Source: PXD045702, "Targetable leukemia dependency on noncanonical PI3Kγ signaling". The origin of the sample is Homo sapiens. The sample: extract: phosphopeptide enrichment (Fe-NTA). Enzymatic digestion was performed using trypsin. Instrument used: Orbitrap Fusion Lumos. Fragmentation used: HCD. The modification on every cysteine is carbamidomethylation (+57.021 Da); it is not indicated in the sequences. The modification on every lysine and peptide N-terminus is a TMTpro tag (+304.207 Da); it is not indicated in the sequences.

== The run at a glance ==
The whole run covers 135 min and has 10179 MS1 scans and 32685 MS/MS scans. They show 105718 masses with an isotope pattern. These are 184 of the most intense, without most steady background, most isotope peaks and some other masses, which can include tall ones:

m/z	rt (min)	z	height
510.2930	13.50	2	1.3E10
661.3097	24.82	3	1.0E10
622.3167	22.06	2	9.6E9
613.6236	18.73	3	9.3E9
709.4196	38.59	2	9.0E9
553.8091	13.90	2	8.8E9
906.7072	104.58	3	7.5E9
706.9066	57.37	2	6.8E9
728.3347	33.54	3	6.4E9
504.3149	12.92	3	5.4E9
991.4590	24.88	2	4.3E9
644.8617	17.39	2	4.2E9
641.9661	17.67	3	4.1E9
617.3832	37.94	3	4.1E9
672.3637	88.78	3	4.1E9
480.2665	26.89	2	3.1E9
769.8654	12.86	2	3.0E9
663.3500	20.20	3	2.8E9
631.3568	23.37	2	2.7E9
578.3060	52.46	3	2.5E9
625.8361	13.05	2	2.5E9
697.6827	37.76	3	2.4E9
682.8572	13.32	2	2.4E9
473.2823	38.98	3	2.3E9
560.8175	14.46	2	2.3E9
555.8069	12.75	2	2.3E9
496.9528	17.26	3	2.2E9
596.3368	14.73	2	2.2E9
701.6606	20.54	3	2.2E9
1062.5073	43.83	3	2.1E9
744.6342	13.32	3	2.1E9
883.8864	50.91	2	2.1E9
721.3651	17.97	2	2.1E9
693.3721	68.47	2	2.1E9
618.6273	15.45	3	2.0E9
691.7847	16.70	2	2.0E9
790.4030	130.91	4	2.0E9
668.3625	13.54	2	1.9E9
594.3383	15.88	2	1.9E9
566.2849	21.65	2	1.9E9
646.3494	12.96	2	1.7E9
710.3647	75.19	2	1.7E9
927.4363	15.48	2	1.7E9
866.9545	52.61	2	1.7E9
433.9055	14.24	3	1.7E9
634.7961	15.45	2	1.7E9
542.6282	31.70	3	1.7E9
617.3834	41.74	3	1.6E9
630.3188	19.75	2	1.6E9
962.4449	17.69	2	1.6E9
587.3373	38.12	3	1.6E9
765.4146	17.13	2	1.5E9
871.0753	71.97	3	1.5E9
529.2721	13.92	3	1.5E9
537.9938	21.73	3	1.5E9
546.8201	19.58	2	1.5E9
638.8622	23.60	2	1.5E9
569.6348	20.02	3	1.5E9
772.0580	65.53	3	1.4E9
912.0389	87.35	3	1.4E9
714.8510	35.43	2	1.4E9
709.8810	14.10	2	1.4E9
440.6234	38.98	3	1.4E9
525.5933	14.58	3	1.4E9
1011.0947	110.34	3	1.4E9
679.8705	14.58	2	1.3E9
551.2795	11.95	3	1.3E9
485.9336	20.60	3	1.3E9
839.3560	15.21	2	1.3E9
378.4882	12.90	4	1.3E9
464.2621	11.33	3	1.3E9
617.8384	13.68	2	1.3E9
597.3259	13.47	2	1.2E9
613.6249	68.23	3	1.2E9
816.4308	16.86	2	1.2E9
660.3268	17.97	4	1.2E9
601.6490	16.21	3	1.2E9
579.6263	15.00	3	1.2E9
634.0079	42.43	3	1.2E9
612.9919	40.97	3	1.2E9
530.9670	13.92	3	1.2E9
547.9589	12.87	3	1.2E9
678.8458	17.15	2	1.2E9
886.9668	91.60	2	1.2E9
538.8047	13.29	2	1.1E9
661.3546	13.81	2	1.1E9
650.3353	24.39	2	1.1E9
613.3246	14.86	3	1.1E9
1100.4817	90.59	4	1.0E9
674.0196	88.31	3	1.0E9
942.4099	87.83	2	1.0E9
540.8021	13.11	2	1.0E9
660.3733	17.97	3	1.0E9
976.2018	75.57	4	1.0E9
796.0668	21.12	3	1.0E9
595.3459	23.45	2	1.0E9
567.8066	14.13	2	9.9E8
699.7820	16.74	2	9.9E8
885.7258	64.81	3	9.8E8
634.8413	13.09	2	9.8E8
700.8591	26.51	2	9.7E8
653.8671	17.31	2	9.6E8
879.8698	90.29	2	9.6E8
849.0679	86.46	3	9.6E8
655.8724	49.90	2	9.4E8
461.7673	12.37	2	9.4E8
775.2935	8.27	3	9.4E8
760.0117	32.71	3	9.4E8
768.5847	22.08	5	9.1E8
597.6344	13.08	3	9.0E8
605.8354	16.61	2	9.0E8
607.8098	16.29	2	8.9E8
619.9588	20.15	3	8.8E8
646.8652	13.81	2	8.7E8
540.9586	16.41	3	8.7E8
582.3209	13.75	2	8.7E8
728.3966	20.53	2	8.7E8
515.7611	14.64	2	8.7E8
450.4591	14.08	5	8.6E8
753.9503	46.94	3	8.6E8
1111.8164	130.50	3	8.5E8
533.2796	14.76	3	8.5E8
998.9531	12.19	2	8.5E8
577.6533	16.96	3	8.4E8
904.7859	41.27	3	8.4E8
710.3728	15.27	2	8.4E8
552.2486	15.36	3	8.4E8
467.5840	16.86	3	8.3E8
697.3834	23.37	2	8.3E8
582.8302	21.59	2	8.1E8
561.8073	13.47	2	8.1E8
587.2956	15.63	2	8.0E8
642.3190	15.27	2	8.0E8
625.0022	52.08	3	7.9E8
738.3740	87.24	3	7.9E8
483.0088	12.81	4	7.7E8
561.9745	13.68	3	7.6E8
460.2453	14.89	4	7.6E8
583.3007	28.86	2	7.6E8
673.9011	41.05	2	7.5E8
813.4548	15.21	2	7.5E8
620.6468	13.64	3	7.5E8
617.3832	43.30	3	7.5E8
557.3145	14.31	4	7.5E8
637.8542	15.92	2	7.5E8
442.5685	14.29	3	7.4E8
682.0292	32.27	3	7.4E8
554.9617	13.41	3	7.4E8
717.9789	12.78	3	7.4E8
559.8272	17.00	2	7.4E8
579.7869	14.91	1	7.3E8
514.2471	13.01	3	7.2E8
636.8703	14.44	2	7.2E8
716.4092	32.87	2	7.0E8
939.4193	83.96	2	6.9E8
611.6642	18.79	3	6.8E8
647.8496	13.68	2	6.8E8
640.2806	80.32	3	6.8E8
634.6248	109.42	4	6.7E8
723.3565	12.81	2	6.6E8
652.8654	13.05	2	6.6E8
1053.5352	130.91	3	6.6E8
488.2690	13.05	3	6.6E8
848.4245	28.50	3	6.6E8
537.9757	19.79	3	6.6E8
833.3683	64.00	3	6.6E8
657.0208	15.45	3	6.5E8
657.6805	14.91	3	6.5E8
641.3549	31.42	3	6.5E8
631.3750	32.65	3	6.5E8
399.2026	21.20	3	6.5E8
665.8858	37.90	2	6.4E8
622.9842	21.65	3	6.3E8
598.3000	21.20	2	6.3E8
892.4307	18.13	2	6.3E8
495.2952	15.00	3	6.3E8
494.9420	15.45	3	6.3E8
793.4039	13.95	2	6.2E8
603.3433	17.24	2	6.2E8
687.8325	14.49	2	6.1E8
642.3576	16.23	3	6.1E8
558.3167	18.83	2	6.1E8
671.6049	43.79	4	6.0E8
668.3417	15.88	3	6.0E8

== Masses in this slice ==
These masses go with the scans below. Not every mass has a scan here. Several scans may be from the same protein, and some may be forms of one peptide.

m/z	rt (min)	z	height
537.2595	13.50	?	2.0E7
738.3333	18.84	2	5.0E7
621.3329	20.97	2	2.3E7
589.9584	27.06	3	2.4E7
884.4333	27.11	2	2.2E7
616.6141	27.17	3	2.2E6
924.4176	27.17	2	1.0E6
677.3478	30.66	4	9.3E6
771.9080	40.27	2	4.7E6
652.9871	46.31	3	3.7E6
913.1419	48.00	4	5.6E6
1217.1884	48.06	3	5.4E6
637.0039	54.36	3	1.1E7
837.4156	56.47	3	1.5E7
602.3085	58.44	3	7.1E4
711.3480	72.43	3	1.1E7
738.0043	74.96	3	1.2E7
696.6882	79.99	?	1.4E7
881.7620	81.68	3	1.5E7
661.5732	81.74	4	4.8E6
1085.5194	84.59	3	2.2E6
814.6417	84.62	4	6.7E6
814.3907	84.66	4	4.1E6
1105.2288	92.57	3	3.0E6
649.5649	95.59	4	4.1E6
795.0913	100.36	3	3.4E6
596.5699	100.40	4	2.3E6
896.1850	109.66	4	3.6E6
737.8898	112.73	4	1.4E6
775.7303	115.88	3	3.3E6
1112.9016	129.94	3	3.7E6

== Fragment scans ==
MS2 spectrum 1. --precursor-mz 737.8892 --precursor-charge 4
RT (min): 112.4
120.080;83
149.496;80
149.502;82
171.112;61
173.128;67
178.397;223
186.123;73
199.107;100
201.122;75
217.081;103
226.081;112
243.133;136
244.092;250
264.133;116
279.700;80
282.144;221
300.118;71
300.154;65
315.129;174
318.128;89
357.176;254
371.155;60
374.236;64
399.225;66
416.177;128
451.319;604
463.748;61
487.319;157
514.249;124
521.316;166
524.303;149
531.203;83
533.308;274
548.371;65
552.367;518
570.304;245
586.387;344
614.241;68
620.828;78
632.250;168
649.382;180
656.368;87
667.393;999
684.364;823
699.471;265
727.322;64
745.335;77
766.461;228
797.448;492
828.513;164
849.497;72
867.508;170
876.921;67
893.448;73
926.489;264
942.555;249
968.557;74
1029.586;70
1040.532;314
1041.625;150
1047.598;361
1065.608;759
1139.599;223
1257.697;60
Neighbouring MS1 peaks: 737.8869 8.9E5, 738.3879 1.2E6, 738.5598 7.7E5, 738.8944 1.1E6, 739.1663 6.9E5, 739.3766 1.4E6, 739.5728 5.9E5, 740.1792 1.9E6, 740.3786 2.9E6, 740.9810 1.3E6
Peptide matches:
  S[+79.9663]LVLENVTDTAQDIPTTVDTK, probability 0.99
Ion assignments: int. PT-CO at 171.112, int. VT-CO at 173.128, int. PT at 199.107, int. VT at 201.122, int. TD at 217.081, int. EN-H2O at 226.081, int. LE at 243.133, int. EN at 244.092, int. PTT-H2O at 282.144, int. TDT-H2O at 300.118, int. PTT at 300.154, int. AQD at 315.129, int. TDT at 318.128, int. LEN at 357.176, int. PTTV at 399.225, int. DTAQ at 416.177, y1 at 451.319, b2-H3PO4 at 487.319, int. PTTVD at 514.249, y7-H2O++ at 524.303, y7++ at 533.308, y2 at 552.367, b3-H3PO4 at 586.387, y3-H2O at 649.382, a3 at 656.368, y3 at 667.393, b3 at 684.364, b4-H3PO4 at 699.471, y4 at 766.461, b4 at 797.448, b5-H3PO4 at 828.513, y5-H2O at 849.497, y5 at 867.508, b5 at 926.489, b6-H3PO4 at 942.555, y6 at 968.557, b6 at 1040.532, b7-H3PO4 at 1041.625, y7-H2O at 1047.598, y7 at 1065.608, b7 at 1139.599, b9-H3PO4 at 1257.697

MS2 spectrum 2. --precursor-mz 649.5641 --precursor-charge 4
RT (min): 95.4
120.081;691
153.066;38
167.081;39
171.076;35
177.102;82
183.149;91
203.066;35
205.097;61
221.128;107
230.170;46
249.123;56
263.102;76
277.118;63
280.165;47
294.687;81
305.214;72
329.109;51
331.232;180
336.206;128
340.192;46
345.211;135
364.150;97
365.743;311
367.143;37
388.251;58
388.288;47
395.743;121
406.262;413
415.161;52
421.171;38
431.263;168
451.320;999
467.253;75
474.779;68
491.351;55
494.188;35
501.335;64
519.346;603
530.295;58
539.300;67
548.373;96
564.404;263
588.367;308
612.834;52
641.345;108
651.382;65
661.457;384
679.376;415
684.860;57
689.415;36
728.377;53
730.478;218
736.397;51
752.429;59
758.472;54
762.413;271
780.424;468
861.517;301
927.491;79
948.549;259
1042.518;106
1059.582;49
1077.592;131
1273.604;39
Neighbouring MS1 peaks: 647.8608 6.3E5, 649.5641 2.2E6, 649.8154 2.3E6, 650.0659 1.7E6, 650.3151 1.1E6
Peptide matches:
  TICTFDSSGFESMS[+79.9663]PIK, probability 0.99
Ion assignments: immonium F at 120.081, int. GF-CO at 177.102, int. DS at 203.066, int. GF at 205.097, int. TF-CO at 221.128, int. TF at 249.123, int. FD at 263.102, int. FE at 277.118, intact tag at 305.214, y3++ at 331.232, int. TFD at 364.150, y4-H3PO4++ at 365.743, b1 at 406.262, int. SGFE at 421.171, y5-H3PO4++ at 431.263, y1 at 451.320, y6-H3PO4++ at 474.779, a2 at 491.351, b2-H2O at 501.335, b2 at 519.346, y7-H3PO4++ at 539.300, y2 at 564.404, y8-H3PO4++ at 612.834, y9-H3PO4++ at 641.345, a3 at 651.382, y3 at 661.457, b3 at 679.376, y10-H3PO4++ at 684.860, y11-H3PO4++ at 728.377, y4-H3PO4 at 730.478, a4 at 752.429, b4-H2O at 762.413, b4 at 780.424, y5-H3PO4 at 861.517, b5 at 927.491, y6-H3PO4 at 948.549, b6 at 1042.518, y7-H3PO4 at 1077.592, b9 at 1273.604

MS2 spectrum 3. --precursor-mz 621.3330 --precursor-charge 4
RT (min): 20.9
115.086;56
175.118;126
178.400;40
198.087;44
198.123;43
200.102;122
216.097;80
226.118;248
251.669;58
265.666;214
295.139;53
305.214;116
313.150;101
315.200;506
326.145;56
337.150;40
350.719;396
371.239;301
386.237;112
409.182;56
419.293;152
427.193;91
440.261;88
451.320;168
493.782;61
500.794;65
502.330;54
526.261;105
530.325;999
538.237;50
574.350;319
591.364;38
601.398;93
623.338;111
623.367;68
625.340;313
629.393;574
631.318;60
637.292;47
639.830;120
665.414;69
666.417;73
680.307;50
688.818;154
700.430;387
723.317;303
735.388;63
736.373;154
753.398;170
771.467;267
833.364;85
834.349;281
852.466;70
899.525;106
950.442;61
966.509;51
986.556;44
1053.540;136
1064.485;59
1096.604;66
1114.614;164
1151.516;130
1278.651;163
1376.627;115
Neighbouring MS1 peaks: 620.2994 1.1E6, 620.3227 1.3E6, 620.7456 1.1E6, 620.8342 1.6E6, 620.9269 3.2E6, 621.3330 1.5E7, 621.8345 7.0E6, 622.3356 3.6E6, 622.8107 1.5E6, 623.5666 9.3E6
Peptide matches:
  QPGLARS[+79.9663]QHNRWAGSK as its M+1 isotope, probability 0.40
  QPGLARSQHNRWAGS[+79.9663]K as its M+1 isotope, probability 0.20
  none of these, probability 0.40
The site of the modification is ambiguous.
Ion assignments, assuming the first: int. AGS-H2O at 198.087, int. AGS at 216.097, intact tag at 305.214, y1 at 451.320, a2 at 502.330, b2 at 530.325, b4 at 700.430, b5 at 771.467

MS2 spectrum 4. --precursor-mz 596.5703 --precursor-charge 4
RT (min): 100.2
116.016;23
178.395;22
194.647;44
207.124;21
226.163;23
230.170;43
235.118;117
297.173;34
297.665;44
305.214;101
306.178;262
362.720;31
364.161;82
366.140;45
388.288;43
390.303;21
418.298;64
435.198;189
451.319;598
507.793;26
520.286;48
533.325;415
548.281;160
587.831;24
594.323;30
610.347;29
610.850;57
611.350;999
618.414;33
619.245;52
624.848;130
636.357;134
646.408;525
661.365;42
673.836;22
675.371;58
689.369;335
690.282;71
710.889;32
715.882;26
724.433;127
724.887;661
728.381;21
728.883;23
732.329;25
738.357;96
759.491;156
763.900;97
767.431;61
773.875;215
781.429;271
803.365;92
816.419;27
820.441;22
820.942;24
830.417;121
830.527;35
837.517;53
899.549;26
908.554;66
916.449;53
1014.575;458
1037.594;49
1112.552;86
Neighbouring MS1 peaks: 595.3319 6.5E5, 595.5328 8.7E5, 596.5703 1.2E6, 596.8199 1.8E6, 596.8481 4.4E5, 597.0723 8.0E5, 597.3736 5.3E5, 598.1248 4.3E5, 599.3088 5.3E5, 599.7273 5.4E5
Peptide matches:
  IDLLAS[+79.9663]DPHEALICK, probability 0.99
Ion assignments: int. PH-CO at 207.124, y1++ at 226.163, int. PH at 235.118, y2-NH3++ at 297.665, intact tag at 305.214, y2++ at 306.178, y3++ at 362.720, int. PHE at 364.161, a1 at 390.303, b1 at 418.298, int. PHEA at 435.198, y1 at 451.319, b2 at 533.325, int. PHEAL at 548.281, y7++ at 587.831, y2-NH3 at 594.323, y2 at 611.350, a3 at 618.414, b9-H3PO4++ at 624.848, y8++ at 636.357, b3 at 646.408, int. PHEALI at 661.365, b9++ at 673.836, b10-H3PO4++ at 689.369, y3 at 724.433, b11-H3PO4++ at 724.887, y10-H3PO4++ at 728.381, y10-H3PO4++ isotope at 728.883, b10++ at 738.357, b4 at 759.491, y11-H3PO4++ at 763.900, b11++ at 773.875, b12-H3PO4++ at 781.429, y12-H3PO4++ at 820.441, y12-H3PO4++ isotope at 820.942, b12++ at 830.417, b5 at 830.527, y4 at 837.517, b6-H3PO4 at 899.549, y5 at 908.554, b7-H3PO4 at 1014.575, y6 at 1037.594, b7 at 1112.552

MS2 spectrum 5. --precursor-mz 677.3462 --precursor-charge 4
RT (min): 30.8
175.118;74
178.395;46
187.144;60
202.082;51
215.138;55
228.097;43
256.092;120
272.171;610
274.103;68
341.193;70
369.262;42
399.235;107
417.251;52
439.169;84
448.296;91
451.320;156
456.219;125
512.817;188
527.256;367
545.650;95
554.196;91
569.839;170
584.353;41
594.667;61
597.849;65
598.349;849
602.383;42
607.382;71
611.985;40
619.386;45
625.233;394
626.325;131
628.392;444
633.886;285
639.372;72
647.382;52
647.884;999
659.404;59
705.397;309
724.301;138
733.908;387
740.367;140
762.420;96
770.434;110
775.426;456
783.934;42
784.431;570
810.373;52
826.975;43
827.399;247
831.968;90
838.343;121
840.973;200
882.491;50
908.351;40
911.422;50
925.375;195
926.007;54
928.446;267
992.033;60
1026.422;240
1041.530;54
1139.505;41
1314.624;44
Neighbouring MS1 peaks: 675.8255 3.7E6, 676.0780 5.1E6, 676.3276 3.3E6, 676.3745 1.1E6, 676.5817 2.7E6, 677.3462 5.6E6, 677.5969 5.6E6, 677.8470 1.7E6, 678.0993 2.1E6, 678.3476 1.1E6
Peptide matches:
  KGTENGVN[+0.9840]GTLTSNVADS[+79.9663]PR, probability 0.90
Ion assignments: y1 at 175.118, int. TL-CO at 187.144, int. SN at 202.082, int. TL at 215.138, int. N[+0.9840]GT-H2O at 256.092, y2 at 272.171, int. N[+0.9840]GT at 274.103, y3-H3PO4 at 341.193, b1++ at 369.262, y3 at 439.169, b3++ at 448.296, y4-H3PO4 at 456.219, b4++ at 512.817, y5-H3PO4 at 527.256, y4 at 554.196, b5++ at 569.839, b6++ at 598.349, y5 at 625.233, y6-H3PO4 at 626.325, b7-NH3++ at 639.372, b7++ at 647.884, b8++ at 705.397, y6 at 724.301, b9++ at 733.908, y7-H3PO4 at 740.367, b10-H2O++ at 775.426, b10++ at 784.431, y8-H3PO4 at 827.399, b11-H2O++ at 831.968, y7 at 838.343, b11++ at 840.973, b12-H2O++ at 882.491, y8-NH3 at 908.351, y8 at 925.375, b13-H2O++ at 926.007, y9-H3PO4 at 928.446, b14++ at 992.033, y9 at 1026.422, y10-H3PO4 at 1041.530, y10 at 1139.505, y13-H3PO4 at 1314.624

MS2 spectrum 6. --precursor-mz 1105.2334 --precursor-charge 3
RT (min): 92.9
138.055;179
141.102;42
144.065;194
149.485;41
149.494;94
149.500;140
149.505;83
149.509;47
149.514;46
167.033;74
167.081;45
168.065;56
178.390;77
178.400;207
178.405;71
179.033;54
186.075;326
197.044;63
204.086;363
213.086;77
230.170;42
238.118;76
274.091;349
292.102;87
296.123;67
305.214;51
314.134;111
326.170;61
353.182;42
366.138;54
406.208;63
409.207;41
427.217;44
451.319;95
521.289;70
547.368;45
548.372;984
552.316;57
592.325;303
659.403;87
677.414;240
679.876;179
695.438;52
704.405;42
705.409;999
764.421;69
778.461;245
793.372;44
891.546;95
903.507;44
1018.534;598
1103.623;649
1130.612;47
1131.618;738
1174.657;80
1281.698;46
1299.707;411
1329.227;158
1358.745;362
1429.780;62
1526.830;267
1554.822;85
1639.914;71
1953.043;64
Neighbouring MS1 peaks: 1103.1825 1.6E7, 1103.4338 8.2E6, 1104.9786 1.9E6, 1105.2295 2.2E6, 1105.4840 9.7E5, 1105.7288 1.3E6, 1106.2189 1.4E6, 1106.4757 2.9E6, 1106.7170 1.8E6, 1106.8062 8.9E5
Peptide matches:
  SEALPTDLPAPSAPDLTEPK plus O-linked sugar of composition HexNAc1Hex1NeuAc1 (+656.228 Da), site not determined, probability 0.90
Ion assignments: HexNAc fragment oxonium at 138.055, HexNAc fragment oxonium at 144.065, HexNAc-2H2O oxonium at 168.065, HexNAc-H2O oxonium at 186.075, HexNAc oxonium at 204.086, int. PD at 213.086, NeuAc-H2O oxonium at 274.091, NeuAc oxonium at 292.102, int. PTD-H2O at 296.123, intact tag at 305.214, int. PTD at 314.134, int. DLP at 326.170, int. PAPS at 353.182, HexHexNAc oxonium at 366.138, int. LPTD at 427.217, y1 at 451.319, b2 at 521.289, y2 at 548.372, y7++ at 552.316, b3 at 592.325, y3-H2O at 659.403, y3 at 677.414, y10++ at 679.876, b4 at 705.409, y4 at 778.461, y5 at 891.546, b6 at 903.507, b7 at 1018.534, y7 at 1103.623, b8 at 1131.618, y8 at 1174.657, b10-H2O at 1281.698, b10 at 1299.707, Y0++ at 1329.227, y10 at 1358.745, y11 at 1429.780, y12 at 1526.830, b13 at 1554.822, y13 at 1639.914, y16 at 1953.043

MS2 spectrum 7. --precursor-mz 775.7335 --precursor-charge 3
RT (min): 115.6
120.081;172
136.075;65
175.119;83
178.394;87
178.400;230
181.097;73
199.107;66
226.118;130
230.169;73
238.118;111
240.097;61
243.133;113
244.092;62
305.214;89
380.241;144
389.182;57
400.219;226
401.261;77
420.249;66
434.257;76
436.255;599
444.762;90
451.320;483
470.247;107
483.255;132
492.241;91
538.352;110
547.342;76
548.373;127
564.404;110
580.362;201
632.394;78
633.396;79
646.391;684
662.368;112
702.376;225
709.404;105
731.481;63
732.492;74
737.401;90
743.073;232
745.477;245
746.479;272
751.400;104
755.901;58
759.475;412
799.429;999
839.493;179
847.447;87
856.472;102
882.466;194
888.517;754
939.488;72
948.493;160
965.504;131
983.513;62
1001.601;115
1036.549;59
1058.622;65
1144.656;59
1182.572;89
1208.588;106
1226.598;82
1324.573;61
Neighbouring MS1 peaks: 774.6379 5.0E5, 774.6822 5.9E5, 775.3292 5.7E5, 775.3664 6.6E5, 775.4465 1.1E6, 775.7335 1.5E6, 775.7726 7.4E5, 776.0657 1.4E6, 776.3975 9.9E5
Peptide matches:
  MPLLELGGETT[+79.9663]PPLSTER, probability 0.95
Ion assignments: y1 at 175.119, int. LE at 243.133, int. GGE at 244.092, intact tag at 305.214, y7++ at 400.219, b1 at 436.255, y4 at 492.241, b3 at 646.391, y6 at 702.376, a4 at 731.481, precursor-H3PO4+++ at 743.073, b4 at 759.475, y7 at 799.429, y8-H3PO4 at 882.466, b5 at 888.517, y9-H3PO4 at 983.513, b6 at 1001.601, b7 at 1058.622, y12-H3PO4 at 1226.598, y12 at 1324.573

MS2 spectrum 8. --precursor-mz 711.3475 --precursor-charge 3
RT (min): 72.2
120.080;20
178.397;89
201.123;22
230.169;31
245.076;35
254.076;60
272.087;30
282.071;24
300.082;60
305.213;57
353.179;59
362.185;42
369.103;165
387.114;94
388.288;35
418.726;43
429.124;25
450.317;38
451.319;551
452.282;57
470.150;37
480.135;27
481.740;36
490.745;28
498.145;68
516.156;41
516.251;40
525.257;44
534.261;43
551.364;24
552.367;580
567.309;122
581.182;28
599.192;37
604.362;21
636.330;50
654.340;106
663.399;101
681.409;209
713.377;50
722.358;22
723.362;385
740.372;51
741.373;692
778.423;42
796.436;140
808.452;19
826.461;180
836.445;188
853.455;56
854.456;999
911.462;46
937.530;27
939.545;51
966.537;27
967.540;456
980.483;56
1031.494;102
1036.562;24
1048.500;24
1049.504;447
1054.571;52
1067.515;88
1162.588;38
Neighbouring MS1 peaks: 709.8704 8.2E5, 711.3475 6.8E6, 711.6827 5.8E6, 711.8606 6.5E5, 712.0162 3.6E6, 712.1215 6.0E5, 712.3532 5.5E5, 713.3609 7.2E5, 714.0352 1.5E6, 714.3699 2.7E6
Peptide matches:
  FDSSLLSS[+79.9663]DDETK, probability 0.99
Ion assignments: immonium F at 120.080, int. SL at 201.123, int. DE at 245.076, intact tag at 305.213, y1 at 451.319, b1 at 452.282, y6-H3PO4++ at 490.745, y7-H3PO4++ at 534.261, y2 at 552.367, b2 at 567.309, b3-H2O at 636.330, b3 at 654.340, y3-H2O at 663.399, y3 at 681.409, a4 at 713.377, b4-H2O at 723.362, b4 at 741.373, y4-H2O at 778.423, y4 at 796.436, a5 at 826.461, b5-H2O at 836.445, b5 at 854.456, y5 at 911.462, a6 at 939.545, b6 at 967.540, y6-H3PO4 at 980.483, b7-H2O at 1036.562, b7 at 1054.571, y7-H3PO4 at 1067.515

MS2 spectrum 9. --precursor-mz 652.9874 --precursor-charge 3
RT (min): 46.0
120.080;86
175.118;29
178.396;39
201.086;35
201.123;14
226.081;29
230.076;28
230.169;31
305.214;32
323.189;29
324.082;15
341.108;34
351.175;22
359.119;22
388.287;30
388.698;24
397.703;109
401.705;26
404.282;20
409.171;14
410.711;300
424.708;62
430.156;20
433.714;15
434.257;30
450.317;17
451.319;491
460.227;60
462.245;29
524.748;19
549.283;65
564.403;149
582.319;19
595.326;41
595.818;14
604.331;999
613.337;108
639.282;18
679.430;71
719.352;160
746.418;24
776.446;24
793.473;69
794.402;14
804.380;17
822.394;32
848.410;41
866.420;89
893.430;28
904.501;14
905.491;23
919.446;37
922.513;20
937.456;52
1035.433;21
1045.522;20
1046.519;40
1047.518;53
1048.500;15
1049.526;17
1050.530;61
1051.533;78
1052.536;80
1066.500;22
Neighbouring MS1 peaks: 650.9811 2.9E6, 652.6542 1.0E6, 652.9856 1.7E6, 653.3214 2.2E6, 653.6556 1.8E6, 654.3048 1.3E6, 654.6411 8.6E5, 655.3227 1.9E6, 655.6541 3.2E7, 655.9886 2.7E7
Peptide matches:
  EDTS[+79.9663]FAENDIK, probability 0.65
  EDT[+79.9663]SFAENDIK, probability 0.30
The site of the modification is ambiguous.
Ion assignments, assuming the first: immonium F at 120.080, intact tag at 305.214, int. END-H2O at 341.108, int. END at 359.119, int. AEND at 430.156, b1 at 434.257, y1 at 451.319, b2 at 549.283, y2 at 564.403, y3 at 679.430, b4-H3PO4 at 719.352, y4-NH3 at 776.446, y4 at 793.473, b5-H3PO4 at 866.420, y5-H2O at 904.501, y5-NH3 at 905.491, y5 at 922.513, b6-H3PO4 at 937.456, b6 at 1035.433, b7-H3PO4 at 1066.500

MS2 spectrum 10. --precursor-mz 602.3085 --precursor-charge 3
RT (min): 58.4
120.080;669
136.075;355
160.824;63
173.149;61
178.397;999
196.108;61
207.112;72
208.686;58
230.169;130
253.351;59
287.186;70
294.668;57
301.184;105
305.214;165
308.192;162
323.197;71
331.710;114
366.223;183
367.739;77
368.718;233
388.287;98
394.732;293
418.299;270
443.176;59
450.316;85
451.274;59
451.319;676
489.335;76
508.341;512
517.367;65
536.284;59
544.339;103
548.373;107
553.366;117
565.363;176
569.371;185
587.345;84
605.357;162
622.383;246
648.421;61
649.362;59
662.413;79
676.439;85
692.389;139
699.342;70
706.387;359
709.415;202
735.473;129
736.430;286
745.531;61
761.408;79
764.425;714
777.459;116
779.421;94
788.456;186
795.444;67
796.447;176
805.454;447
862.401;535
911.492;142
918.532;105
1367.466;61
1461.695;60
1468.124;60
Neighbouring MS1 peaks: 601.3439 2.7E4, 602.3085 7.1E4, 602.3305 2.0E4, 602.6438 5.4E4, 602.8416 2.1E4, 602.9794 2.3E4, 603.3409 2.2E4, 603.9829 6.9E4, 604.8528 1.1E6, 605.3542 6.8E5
Peptide matches:
  LGS[+79.9663]GYFSSNGK, probability 0.99
Ion assignments: immonium F at 120.080, immonium Y at 136.075, intact tag at 305.214, b1 at 418.299, y1 at 451.319, y2 at 508.341, b3-H3PO4 at 544.339, y3-NH3 at 605.357, y3 at 622.383, y4-NH3 at 692.389, b4 at 699.342, y4 at 709.415, b5-H3PO4 at 764.425, y5-NH3 at 779.421, y5 at 796.447, b5 at 862.401, b6-H3PO4 at 911.492

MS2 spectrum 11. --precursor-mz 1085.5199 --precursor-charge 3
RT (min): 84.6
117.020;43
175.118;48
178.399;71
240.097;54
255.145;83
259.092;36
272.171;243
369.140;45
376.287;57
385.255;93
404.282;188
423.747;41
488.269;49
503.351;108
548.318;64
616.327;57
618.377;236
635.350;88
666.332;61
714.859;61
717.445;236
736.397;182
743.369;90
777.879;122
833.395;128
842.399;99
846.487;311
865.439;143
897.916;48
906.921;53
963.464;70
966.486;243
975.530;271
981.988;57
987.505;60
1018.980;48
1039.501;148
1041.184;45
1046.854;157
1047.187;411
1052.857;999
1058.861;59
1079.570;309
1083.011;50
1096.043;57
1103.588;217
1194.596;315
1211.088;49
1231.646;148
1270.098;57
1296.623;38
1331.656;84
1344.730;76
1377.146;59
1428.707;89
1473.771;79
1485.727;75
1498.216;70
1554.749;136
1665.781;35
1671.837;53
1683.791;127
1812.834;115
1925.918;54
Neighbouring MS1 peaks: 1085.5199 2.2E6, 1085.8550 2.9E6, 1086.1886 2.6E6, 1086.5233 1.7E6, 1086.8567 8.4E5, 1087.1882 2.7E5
Peptide matches:
  VVDVEEQQLEES[+79.9663]GPHDLTETSYLPR, probability 0.99
Ion assignments: y1 at 175.118, y2-NH3 at 255.145, int. EE at 259.092, y2 at 272.171, a1 at 376.287, y3 at 385.255, b1 at 404.282, b2 at 503.351, y4 at 548.318, b3 at 618.377, y5 at 635.350, y11++ at 666.332, y12++ at 714.859, b4 at 717.445, y6 at 736.397, y13++ at 743.369, y14-H3PO4++ at 777.879, y15-H3PO4++ at 842.399, b5 at 846.487, y7 at 865.439, y16-H3PO4++ at 906.921, y17-H3PO4++ at 963.464, y8 at 966.486, b6 at 975.530, b15-H3PO4++ at 981.988, b16-H3PO4++ at 1039.501, precursor-H3PO4+++ at 1052.857, y9 at 1079.570, b17-H3PO4++ at 1096.043, b7 at 1103.588, y10 at 1194.596, b19-H3PO4++ at 1211.088, b8 at 1231.646, y22-H3PO4++ at 1270.098, y11 at 1331.656, b9 at 1344.730, y24-H3PO4++ at 1377.146, y12 at 1428.707, b10 at 1473.771, y13 at 1485.727, y14-H3PO4 at 1554.749, b12-H3PO4 at 1671.837, y15-H3PO4 at 1683.791, y16-H3PO4 at 1812.834, y17-H3PO4 at 1925.918

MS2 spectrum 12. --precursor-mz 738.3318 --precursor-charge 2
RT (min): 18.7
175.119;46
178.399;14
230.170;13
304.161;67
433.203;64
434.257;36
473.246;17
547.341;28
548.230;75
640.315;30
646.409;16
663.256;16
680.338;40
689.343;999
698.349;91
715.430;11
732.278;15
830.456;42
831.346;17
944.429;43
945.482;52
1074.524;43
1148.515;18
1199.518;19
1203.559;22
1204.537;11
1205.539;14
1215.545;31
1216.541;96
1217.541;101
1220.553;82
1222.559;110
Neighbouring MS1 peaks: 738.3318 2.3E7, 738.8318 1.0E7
Peptide matches:
  ELVS[+79.9663]DDEER, probability 0.99
Ion assignments: y1 at 175.119, y2 at 304.161, y3 at 433.203, b1 at 434.257, b2 at 547.341, y4 at 548.230, b3 at 646.409, y5 at 663.256, precursor-H3PO4++ at 689.343, b4-H3PO4 at 715.430, y6-H3PO4 at 732.278, b5-H3PO4 at 830.456, y7-H3PO4 at 831.346, y8-H3PO4 at 944.429, b6-H3PO4 at 945.482, b7-H3PO4 at 1074.524, b8-H3PO4 at 1203.559

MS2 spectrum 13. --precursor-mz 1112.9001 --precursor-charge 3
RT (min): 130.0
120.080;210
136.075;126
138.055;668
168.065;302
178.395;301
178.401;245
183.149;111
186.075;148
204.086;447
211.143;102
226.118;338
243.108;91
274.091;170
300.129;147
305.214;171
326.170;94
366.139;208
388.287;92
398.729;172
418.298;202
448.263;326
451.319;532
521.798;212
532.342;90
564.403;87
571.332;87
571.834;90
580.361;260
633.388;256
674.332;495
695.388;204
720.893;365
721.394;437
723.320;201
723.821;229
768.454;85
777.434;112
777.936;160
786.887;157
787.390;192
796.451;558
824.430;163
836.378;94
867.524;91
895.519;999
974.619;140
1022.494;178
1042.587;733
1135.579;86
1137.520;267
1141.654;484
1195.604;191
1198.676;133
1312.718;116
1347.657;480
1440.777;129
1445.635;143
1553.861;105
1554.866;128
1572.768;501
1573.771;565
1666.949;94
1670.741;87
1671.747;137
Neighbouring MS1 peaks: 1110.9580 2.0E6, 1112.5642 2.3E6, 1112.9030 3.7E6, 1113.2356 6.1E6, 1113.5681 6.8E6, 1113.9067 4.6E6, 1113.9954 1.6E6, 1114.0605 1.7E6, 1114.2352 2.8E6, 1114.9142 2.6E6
Peptide matches:
  INTYVFVGNQLIPQPLDS[+79.9663]EEDEK, probability 0.99
Ion assignments: immonium F at 120.080, immonium Y at 136.075, int. IP-CO at 183.149, int. IP at 211.143, int. PQ at 226.118, int. NQ at 243.108, int. GNQ at 300.129, intact tag at 305.214, int. PLD at 326.170, b1 at 418.298, y1 at 451.319, b2 at 532.342, y2 at 580.361, b3 at 633.388, y9-H3PO4++ at 674.332, y3 at 695.388, y9++ at 723.320, y9++ isotope at 723.821, a4 at 768.454, y11-H3PO4++ at 786.887, y11-H3PO4++ isotope at 787.390, b4 at 796.451, y4 at 824.430, a5 at 867.524, b5 at 895.519, y6-H3PO4 at 1022.494, b6 at 1042.587, y7-H3PO4 at 1137.520, b7 at 1141.654, b8 at 1198.676, b9 at 1312.718, y9-H3PO4 at 1347.657, b10 at 1440.777, y9 at 1445.635, b11 at 1553.861, b11 isotope at 1554.866, y11-H3PO4 at 1572.768, y11-H3PO4 isotope at 1573.771, b12 at 1666.949, y11 at 1670.741, y11 isotope at 1671.747

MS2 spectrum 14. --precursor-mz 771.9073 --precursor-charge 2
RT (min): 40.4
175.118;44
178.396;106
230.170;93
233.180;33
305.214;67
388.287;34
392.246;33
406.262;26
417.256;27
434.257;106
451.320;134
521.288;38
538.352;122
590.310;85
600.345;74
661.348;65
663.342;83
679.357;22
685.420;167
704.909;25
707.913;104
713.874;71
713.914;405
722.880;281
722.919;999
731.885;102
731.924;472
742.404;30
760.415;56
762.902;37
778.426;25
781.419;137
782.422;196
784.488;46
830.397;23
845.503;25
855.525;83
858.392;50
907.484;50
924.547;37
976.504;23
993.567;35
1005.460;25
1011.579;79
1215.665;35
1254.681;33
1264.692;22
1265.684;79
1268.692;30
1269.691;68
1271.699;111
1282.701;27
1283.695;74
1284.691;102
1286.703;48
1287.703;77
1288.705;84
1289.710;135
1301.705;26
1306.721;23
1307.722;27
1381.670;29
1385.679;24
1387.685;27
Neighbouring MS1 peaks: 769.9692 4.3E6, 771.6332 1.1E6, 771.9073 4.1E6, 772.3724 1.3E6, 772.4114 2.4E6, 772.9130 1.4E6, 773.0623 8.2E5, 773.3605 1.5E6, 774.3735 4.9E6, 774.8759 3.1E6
Peptide matches:
  ESS[+79.9663]AVFSK, probability 0.98
Ion assignments: intact tag at 305.214, a1 at 406.262, b1 at 434.257, y1 at 451.320, b2 at 521.288, y2 at 538.352, b3-H3PO4 at 590.310, b4-H3PO4 at 661.348, y3 at 685.420, precursor-H3PO4++ at 722.919, b5-H3PO4 at 760.415, precursor-H2O++ at 762.902, y4 at 784.488, a5 at 830.397, y5 at 855.525, b5 at 858.392, b6-H3PO4 at 907.484, y6-H3PO4 at 924.547, b6 at 1005.460, y7-H3PO4 at 1011.579

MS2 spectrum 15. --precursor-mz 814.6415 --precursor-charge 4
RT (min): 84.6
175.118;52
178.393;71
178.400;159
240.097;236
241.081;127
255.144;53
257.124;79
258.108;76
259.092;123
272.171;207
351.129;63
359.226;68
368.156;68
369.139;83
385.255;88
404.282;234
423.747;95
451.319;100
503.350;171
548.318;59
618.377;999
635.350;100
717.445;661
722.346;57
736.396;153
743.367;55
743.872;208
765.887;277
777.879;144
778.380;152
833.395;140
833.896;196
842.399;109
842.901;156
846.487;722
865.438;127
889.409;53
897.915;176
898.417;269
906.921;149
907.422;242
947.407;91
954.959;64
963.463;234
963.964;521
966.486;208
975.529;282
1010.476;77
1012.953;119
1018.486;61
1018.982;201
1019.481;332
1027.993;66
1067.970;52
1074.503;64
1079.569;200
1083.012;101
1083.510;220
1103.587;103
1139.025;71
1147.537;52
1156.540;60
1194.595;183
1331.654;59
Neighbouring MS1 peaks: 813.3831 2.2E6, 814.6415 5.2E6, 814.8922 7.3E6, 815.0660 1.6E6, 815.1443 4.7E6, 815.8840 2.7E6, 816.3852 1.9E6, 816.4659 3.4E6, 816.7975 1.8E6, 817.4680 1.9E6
Peptide matches:
  VVDVEEQQLEES[+79.9663]GPHDLTETSYLPR as its M+1 isotope, probability 0.98
Ion assignments: y1 at 175.118, int. EQ-H2O at 240.097, int. EE-H2O at 241.081, y2-NH3 at 255.144, int. QQ at 257.124, int. EQ at 258.108, int. EE at 259.092, y2 at 272.171, y3 at 385.255, b1 at 404.282, b2 at 503.350, y4 at 548.318, b3 at 618.377, y5 at 635.350, b4 at 717.445, y6 at 736.396, y13++ at 743.367, y13++ isotope at 743.872, y14-H3PO4++ at 777.879, y14-H3PO4++ isotope at 778.380, y15-H3PO4++ at 842.399, y15-H3PO4++ isotope at 842.901, b5 at 846.487, y7 at 865.438, y16-H3PO4++ at 906.921, y16-H3PO4++ isotope at 907.422, y17-H3PO4++ at 963.463, y17-H3PO4++ isotope at 963.964, y8 at 966.486, b6 at 975.529, y18-NH3++ at 1067.970, y9 at 1079.569, b7 at 1103.587, y10 at 1194.595, y11 at 1331.654

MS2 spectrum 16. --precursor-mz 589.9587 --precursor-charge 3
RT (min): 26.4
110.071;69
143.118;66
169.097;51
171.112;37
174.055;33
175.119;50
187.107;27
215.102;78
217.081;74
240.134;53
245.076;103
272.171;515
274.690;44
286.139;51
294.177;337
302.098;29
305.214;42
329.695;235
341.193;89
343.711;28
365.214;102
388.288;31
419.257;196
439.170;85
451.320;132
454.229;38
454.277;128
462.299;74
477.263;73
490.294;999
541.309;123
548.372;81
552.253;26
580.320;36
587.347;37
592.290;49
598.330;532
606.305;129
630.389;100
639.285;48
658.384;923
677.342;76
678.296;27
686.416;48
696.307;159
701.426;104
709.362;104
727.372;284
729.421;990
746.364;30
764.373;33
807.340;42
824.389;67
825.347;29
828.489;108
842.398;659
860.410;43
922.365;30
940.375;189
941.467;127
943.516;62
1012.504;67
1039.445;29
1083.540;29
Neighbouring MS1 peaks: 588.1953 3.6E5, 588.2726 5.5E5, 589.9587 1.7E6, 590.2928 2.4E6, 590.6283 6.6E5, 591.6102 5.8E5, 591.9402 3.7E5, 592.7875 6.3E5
Peptide matches:
  NAPAAVDEGSIS[+79.9663]PR, probability 0.99
Ion assignments: int. AV-CO at 143.118, int. AP at 169.097, int. AV at 171.112, y1 at 175.119, int. VD-CO at 187.107, int. VD at 215.102, int. DE-CO at 217.081, int. APA at 240.134, int. DE at 245.076, y2 at 272.171, int. AVD at 286.139, int. DEG at 302.098, intact tag at 305.214, y3-H3PO4 at 341.193, b1 at 419.257, y3 at 439.170, int. PAAVD at 454.229, y4-H3PO4 at 454.277, a2 at 462.299, b2 at 490.294, y5-H3PO4 at 541.309, y4 at 552.253, b3 at 587.347, y6-H3PO4 at 598.330, a4 at 630.389, y5 at 639.285, b4 at 658.384, y6-H2O at 678.296, y6 at 696.307, a5 at 701.426, y7-H3PO4 at 727.372, b5 at 729.421, y7-H2O at 807.340, y7 at 825.347, b6 at 828.489, y8-H3PO4 at 842.398, y8-H2O at 922.365, y8 at 940.375, y9-H3PO4 at 941.467, b7 at 943.516, y10-H3PO4 at 1012.504, y9 at 1039.445, y11-H3PO4 at 1083.540

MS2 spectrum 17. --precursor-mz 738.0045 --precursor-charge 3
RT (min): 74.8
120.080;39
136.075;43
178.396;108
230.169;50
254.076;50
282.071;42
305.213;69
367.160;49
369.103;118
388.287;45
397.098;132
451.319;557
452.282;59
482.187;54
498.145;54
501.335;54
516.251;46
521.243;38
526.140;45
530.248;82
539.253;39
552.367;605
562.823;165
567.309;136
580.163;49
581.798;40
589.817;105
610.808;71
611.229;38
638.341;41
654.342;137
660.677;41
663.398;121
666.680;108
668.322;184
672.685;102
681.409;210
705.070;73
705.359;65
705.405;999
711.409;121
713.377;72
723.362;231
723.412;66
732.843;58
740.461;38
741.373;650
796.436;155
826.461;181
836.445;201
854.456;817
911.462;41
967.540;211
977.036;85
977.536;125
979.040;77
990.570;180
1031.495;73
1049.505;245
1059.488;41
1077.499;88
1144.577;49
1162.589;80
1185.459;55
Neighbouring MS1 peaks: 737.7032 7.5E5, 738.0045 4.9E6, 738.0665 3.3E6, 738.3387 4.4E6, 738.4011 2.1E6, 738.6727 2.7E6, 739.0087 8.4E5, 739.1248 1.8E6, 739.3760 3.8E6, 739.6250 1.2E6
Compared with scan 8, the neutral mass is about 79.97 Da heavier. Recurring here: scan 8's b4, b5, b6, y1, y2, y3, y4 and y5.
Peptide matches:
  FDSSLLS[+79.9663]S[+79.9663]DDETK, probability 0.99
Ion assignments: immonium F at 120.080, intact tag at 305.213, y1 at 451.319, b1 at 452.282, y2 at 552.367, b2 at 567.309, b3 at 654.342, y3-H2O at 663.398, y3 at 681.409, a4 at 713.377, b4-H2O at 723.362, b4 at 741.373, y4 at 796.436, a5 at 826.461, b5-H2O at 836.445, b5 at 854.456, y5 at 911.462, b6 at 967.540

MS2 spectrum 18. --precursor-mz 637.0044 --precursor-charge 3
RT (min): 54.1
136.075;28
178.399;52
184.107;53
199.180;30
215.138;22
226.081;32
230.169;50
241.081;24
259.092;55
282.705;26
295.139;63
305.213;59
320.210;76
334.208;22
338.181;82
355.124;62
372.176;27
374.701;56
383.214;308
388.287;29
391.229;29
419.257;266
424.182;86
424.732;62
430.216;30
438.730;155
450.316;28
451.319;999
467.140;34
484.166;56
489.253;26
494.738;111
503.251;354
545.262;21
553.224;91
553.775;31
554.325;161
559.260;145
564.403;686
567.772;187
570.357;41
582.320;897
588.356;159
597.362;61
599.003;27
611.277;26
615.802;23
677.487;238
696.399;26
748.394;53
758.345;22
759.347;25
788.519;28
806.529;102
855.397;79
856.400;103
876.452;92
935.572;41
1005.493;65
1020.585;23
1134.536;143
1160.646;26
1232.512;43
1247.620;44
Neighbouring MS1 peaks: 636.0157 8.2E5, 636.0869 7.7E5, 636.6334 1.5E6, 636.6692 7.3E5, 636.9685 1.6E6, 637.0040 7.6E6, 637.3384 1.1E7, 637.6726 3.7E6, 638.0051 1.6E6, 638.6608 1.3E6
Peptide matches:
  NYPS[+79.9663]QEELIK, probability 0.99
Ion assignments: immonium Y at 136.075, int. EE-H2O at 241.081, int. EE at 259.092, y2++ at 282.705, intact tag at 305.213, int. EEL at 372.176, b1 at 419.257, y1 at 451.319, a2 at 554.325, y2 at 564.403, b2 at 582.320, y3 at 677.487, b4-H3PO4 at 748.394, y4-H2O at 788.519, y4 at 806.529, b5-H3PO4 at 876.452, y5 at 935.572, b6-H3PO4 at 1005.493, b7-H3PO4 at 1134.536, b7 at 1232.512, b8-H3PO4 at 1247.620

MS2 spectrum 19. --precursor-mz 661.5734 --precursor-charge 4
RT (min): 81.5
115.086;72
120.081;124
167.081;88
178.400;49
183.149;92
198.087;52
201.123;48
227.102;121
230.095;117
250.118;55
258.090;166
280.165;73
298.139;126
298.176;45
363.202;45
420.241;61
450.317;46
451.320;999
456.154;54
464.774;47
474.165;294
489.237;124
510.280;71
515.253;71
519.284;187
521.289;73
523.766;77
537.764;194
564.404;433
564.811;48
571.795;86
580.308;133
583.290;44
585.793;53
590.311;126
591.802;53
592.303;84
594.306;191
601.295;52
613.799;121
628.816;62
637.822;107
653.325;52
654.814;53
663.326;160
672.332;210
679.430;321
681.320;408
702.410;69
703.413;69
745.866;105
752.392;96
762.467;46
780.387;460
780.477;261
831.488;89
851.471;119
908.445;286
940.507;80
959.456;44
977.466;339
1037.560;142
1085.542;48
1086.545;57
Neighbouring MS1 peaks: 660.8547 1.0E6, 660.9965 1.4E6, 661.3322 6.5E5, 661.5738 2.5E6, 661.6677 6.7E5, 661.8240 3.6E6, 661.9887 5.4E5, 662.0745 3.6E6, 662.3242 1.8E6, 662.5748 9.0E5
Peptide matches:
  DTCVQS[+79.9663]PISSFPCTDLK, probability 0.99
Ion assignments: immonium F at 120.081, int. IS at 201.123, int. PC-CO at 230.095, int. PC at 258.090, int. PIS-H2O at 280.165, int. PIS at 298.176, b1 at 420.241, y1 at 451.320, int. PCTD at 474.165, y6-H2O++ at 510.280, y6++ at 519.284, b2 at 521.289, y2 at 564.404, a3 at 653.325, y3 at 679.430, b3 at 681.320, a4 at 752.392, y4-H2O at 762.467, b4 at 780.387, y4 at 780.477, b5 at 908.445, y5 at 940.507, b6-H3PO4 at 977.466, y6 at 1037.560

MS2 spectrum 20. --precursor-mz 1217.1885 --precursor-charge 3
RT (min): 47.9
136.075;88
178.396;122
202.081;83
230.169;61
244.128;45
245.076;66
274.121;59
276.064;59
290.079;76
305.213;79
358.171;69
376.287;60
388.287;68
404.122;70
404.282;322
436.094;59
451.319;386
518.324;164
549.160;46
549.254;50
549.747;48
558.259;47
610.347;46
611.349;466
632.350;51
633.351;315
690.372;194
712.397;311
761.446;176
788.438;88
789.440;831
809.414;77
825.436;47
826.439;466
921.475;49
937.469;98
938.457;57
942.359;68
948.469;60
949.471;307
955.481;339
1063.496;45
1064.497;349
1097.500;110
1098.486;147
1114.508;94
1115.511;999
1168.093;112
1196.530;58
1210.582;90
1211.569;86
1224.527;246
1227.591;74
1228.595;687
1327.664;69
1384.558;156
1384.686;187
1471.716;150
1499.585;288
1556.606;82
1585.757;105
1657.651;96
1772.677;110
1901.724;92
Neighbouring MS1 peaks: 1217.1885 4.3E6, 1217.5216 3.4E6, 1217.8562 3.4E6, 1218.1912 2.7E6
Peptide matches:
  VNDGVCDCCDGTDEYNSGVICENTCK, probability 0.99
Ion assignments: immonium Y at 136.075, int. NS at 202.081, int. SGV at 244.128, int. DE at 245.076, int. IC at 274.121, int. CD at 276.064, int. CE at 290.079, intact tag at 305.213, int. NSGV at 358.171, a1 at 376.287, int. CEN at 404.122, b1 at 404.282, int. CDC at 436.094, y1 at 451.319, b2 at 518.324, y6-H2O++ at 549.254, y6-NH3++ at 549.747, y6++ at 558.259, y2 at 611.349, b3 at 633.351, b4 at 690.372, y3 at 712.397, a5 at 761.446, b5 at 789.440, y4-NH3 at 809.414, y4 at 826.439, a6 at 921.475, y5-H2O at 937.469, y5-NH3 at 938.457, b6 at 949.471, y5 at 955.481, b7 at 1064.497, y6-H2O at 1097.500, y6-NH3 at 1098.486, y6 at 1115.511, a8 at 1196.530, y7-H2O at 1210.582, y7-NH3 at 1211.569, b8 at 1224.527, y7 at 1228.595, y8 at 1327.664, b9 at 1384.558, y9 at 1384.686, y10 at 1471.716, b10 at 1499.585, b11 at 1556.606, y11 at 1585.757, b12 at 1657.651, b13 at 1772.677, b14 at 1901.724

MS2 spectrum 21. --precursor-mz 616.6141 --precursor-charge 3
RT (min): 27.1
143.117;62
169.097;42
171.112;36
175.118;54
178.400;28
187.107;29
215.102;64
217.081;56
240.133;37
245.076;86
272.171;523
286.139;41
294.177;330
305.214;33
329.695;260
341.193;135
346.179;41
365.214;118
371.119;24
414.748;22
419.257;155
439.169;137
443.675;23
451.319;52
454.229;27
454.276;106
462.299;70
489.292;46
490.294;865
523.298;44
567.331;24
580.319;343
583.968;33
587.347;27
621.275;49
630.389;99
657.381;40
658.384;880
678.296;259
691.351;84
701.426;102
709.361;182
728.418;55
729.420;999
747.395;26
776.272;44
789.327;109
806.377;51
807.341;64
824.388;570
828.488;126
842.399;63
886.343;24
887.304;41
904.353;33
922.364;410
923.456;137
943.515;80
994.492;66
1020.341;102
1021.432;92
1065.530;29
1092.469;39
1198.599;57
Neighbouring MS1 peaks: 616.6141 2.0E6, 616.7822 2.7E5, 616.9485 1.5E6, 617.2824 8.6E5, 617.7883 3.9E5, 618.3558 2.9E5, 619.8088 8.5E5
Relative to scan 16, the neutral mass is about 79.97 Da heavier. Recurring here: scan 16's b3, b4, b5, b6, b7, y1, y2 and y3. Moved by the same mass: scan 16's y6 to 776.272, y8 to 1020.341.
Peptide matches:
  NAPAAVDEGS[+79.9663]IS[+79.9663]PR, probability 0.99
Ion assignments: int. AV-CO at 143.117, int. AP at 169.097, int. AV at 171.112, y1 at 175.118, int. VD-CO at 187.107, int. VD at 215.102, int. DE-CO at 217.081, int. APA at 240.133, int. DE at 245.076, y2 at 272.171, int. AVD at 286.139, intact tag at 305.214, y3-H3PO4 at 341.193, b1 at 419.257, y3 at 439.169, int. PAAVD at 454.229, y4-H3PO4 at 454.276, a2 at 462.299, b2 at 490.294, b3 at 587.347, y5-H3PO4 at 621.275, a4 at 630.389, b4 at 658.384, y6-H3PO4 at 678.296, a5 at 701.426, b5 at 729.420, y6 at 776.272, y7-H3PO4 at 807.341, b6 at 828.488, y7-H2O at 887.304, y8-H3PO4 at 922.364, b7 at 943.515, y8 at 1020.341, y9-H3PO4 at 1021.432, y10-H3PO4 at 1092.469, b10-H3PO4 at 1198.599

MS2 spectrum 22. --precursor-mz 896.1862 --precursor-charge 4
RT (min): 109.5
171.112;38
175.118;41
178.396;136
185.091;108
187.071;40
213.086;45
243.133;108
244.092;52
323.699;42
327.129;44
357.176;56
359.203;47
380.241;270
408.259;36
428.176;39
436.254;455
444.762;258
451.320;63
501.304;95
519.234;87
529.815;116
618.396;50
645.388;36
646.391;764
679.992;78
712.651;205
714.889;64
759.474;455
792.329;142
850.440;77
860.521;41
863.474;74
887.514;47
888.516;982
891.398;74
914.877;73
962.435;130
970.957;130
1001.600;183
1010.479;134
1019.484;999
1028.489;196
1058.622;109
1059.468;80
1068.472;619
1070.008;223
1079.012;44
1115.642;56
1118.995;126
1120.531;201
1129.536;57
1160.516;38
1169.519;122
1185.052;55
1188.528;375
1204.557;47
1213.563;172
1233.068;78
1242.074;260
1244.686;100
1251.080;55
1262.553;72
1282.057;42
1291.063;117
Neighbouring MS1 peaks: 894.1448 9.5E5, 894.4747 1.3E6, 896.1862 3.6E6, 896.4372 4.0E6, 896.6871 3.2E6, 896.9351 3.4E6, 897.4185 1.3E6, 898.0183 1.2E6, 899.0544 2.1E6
Relative to scan 7, this peptide measures about 1256.54 Da heavier. The peaks in common include that scan's b1, b3, b4, b5, b6, b7 and y1.
Peptide matches:
  MPLLELGGETTPPLSTERS[+79.9663]PEAVGSECPSR, probability 0.85
  MPLLELGGETTPPLS[+79.9663]TERSPEAVGSECPSR, probability 0.10
The site of the modification is ambiguous.
Ion assignments, assuming the first: int. LG at 171.112, y1 at 175.118, int. PS at 185.091, int. GE at 187.071, int. LE at 243.133, int. GGE at 244.092, int. ELGG at 357.176, y3 at 359.203, a1 at 408.259, b1 at 436.254, y4 at 519.234, a3 at 618.396, b3 at 646.391, y19+++ at 712.651, b4 at 759.474, y7 at 792.329, a5 at 860.521, b5 at 888.516, y8 at 891.398, y16++ at 914.877, y9 at 962.435, y18-H3PO4++ at 970.957, b6 at 1001.600, y19-H3PO4++ at 1019.484, b7 at 1058.622, y19-H2O++ at 1059.468, y19++ at 1068.472, y20-H3PO4++ at 1070.008, b8 at 1115.642, y20++ at 1118.995, y21-H3PO4++ at 1120.531, y21-H2O++ at 1160.516, y21++ at 1169.519, y22-H3PO4++ at 1185.052, y11 at 1188.528, y23-H3PO4++ at 1213.563, y24-H3PO4++ at 1242.074, b9 at 1244.686, y23++ at 1262.553, y24-H2O++ at 1282.057, y24++ at 1291.063

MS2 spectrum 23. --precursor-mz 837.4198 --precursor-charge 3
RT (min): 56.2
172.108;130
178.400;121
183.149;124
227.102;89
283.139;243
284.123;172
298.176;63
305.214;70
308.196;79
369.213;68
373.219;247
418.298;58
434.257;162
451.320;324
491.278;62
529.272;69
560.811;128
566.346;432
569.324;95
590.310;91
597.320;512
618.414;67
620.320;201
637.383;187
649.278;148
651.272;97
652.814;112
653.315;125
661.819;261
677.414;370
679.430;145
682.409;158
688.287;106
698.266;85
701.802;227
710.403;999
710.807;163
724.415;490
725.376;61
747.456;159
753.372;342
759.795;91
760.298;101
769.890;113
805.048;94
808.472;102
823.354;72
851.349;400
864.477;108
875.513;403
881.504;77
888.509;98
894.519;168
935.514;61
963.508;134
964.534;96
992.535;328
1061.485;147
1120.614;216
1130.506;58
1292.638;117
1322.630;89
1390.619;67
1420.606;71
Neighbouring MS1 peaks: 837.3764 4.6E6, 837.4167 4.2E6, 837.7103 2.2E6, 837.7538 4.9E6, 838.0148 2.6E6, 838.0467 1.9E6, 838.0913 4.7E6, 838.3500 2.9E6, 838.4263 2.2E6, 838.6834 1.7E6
Peptide matches:
  SS[+79.9663]EYPISQNPEGLSADK, probability 0.65
  S[+79.9663]SEYPISQNPEGLSADK, probability 0.25
The site of the modification is ambiguous.
Ion assignments, assuming the first: int. PEG at 284.123, int. PIS at 298.176, intact tag at 305.214, y1 at 451.320, y8++ at 560.811, y2 at 566.346, b3-H3PO4 at 590.310, y3 at 637.383, b3 at 688.287, y4 at 724.415, y11++ at 725.376, b4-H3PO4 at 753.372, a4 at 823.354, b4 at 851.349, y6 at 894.519, b6-H3PO4 at 963.508, b6 at 1061.485, y8 at 1120.614, b7-H2O at 1130.506, b9-H3PO4 at 1292.638, b9 at 1390.619

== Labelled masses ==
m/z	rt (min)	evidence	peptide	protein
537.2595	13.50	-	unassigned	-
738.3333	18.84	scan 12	ELVS[+79.9663]DDEER	BRCA1
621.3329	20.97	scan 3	QPGLARS[+79.9663]QHNRWAGSK as its M+1 isotope (only a guess)	BRCA1, if the peptide is right
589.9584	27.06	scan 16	NAPAAVDEGSIS[+79.9663]PR	ERCC5
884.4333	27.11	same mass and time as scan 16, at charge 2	NAPAAVDEGSIS[+79.9663]PR	ERCC5
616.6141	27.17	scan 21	NAPAAVDEGS[+79.9663]IS[+79.9663]PR	ERCC5
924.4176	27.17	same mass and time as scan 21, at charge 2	NAPAAVDEGS[+79.9663]IS[+79.9663]PR	ERCC5
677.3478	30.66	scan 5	KGTENGVN[+0.9840]GTLTSNVADS[+79.9663]PR	TRAM1
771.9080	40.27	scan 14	ESS[+79.9663]AVFSK	BRCA1
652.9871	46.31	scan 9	EDTS[+79.9663]FAENDIK (site uncertain)	BRCA1
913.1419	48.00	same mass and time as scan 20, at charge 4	VNDGVCDCCDGTDEYNSGVICENTCK	PRKCSH
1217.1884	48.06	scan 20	VNDGVCDCCDGTDEYNSGVICENTCK	PRKCSH
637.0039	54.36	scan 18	NYPS[+79.9663]QEELIK	BRCA1
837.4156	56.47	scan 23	SS[+79.9663]EYPISQNPEGLSADK (site uncertain)	BRCA1
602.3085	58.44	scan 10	LGS[+79.9663]GYFSSNGK	CDCA2
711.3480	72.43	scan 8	FDSSLLSS[+79.9663]DDETK	ERCC5
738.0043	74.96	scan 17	FDSSLLS[+79.9663]S[+79.9663]DDETK	ERCC5
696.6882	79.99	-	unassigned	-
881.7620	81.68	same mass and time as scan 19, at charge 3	DTCVQS[+79.9663]PISSFPCTDLK	CRYBG1
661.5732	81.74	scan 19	DTCVQS[+79.9663]PISSFPCTDLK	CRYBG1
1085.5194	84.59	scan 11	VVDVEEQQLEES[+79.9663]GPHDLTETSYLPR	BRCA1
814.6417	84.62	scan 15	VVDVEEQQLEES[+79.9663]GPHDLTETSYLPR as its M+1 isotope	BRCA1
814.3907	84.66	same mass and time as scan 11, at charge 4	VVDVEEQQLEES[+79.9663]GPHDLTETSYLPR	BRCA1
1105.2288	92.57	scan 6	SEALPTDLPAPSAPDLTEPK + O-linked sugar of composition HexNAc1Hex1NeuAc1 (+656.228 Da) (site open)	PRKCSH
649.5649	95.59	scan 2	TICTFDSSGFESMS[+79.9663]PIK	CDCA2
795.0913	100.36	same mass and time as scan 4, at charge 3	IDLLAS[+79.9663]DPHEALICK	BRCA1
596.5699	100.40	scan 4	IDLLAS[+79.9663]DPHEALICK	BRCA1
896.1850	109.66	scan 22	MPLLELGGETTPPLSTERS[+79.9663]PEAVGSECPSR (site uncertain)	CRYBG1
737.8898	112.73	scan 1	S[+79.9663]LVLENVTDTAQDIPTTVDTK	CRYBG1
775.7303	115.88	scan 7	MPLLELGGETT[+79.9663]PPLSTER	CRYBG1
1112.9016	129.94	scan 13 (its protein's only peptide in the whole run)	INTYVFVGNQLIPQPLDS[+79.9663]EEDEK	PCMTD1 (rests on one peptide)

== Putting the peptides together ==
- Scans 1, 7, 19 and 22: 4 peptides of Beta/gamma crystallin domain-containing protein 1 (CRYBG1, Q9Y4K1). These scans cover residues 825-845, 887-903 and 923-952 of its 2131 residues.
- Scans 2 and 10: 2 peptides of Cell division cycle-associated protein 2 (CDCA2, Q69YH5). These scans cover residues 612-622 and 923-939 of its 1023 residues.
- Scans 4, 9, 11, 12, 14, 15, 18 and 23: 7 peptides of Breast cancer type 1 susceptibility protein (BRCA1, P38398). These scans cover residues 429-443, 1161-1179, 1339-1347, 1460-1476 and 1521-1555 of its 1863 residues. Scan 3 may belong here too.
- Scans 6 and 20: 2 peptides of Glucosidase 2 subunit beta (PRKCSH, P14314). These scans cover residues 92-117 and 282-301 of its 528 residues.
- Scans 8, 16, 17 and 21: 2 peptides of DNA excision repair protein ERCC-5 (ERCC5, P28715). These scans cover residues 373-386 and 556-568 of its 1186 residues.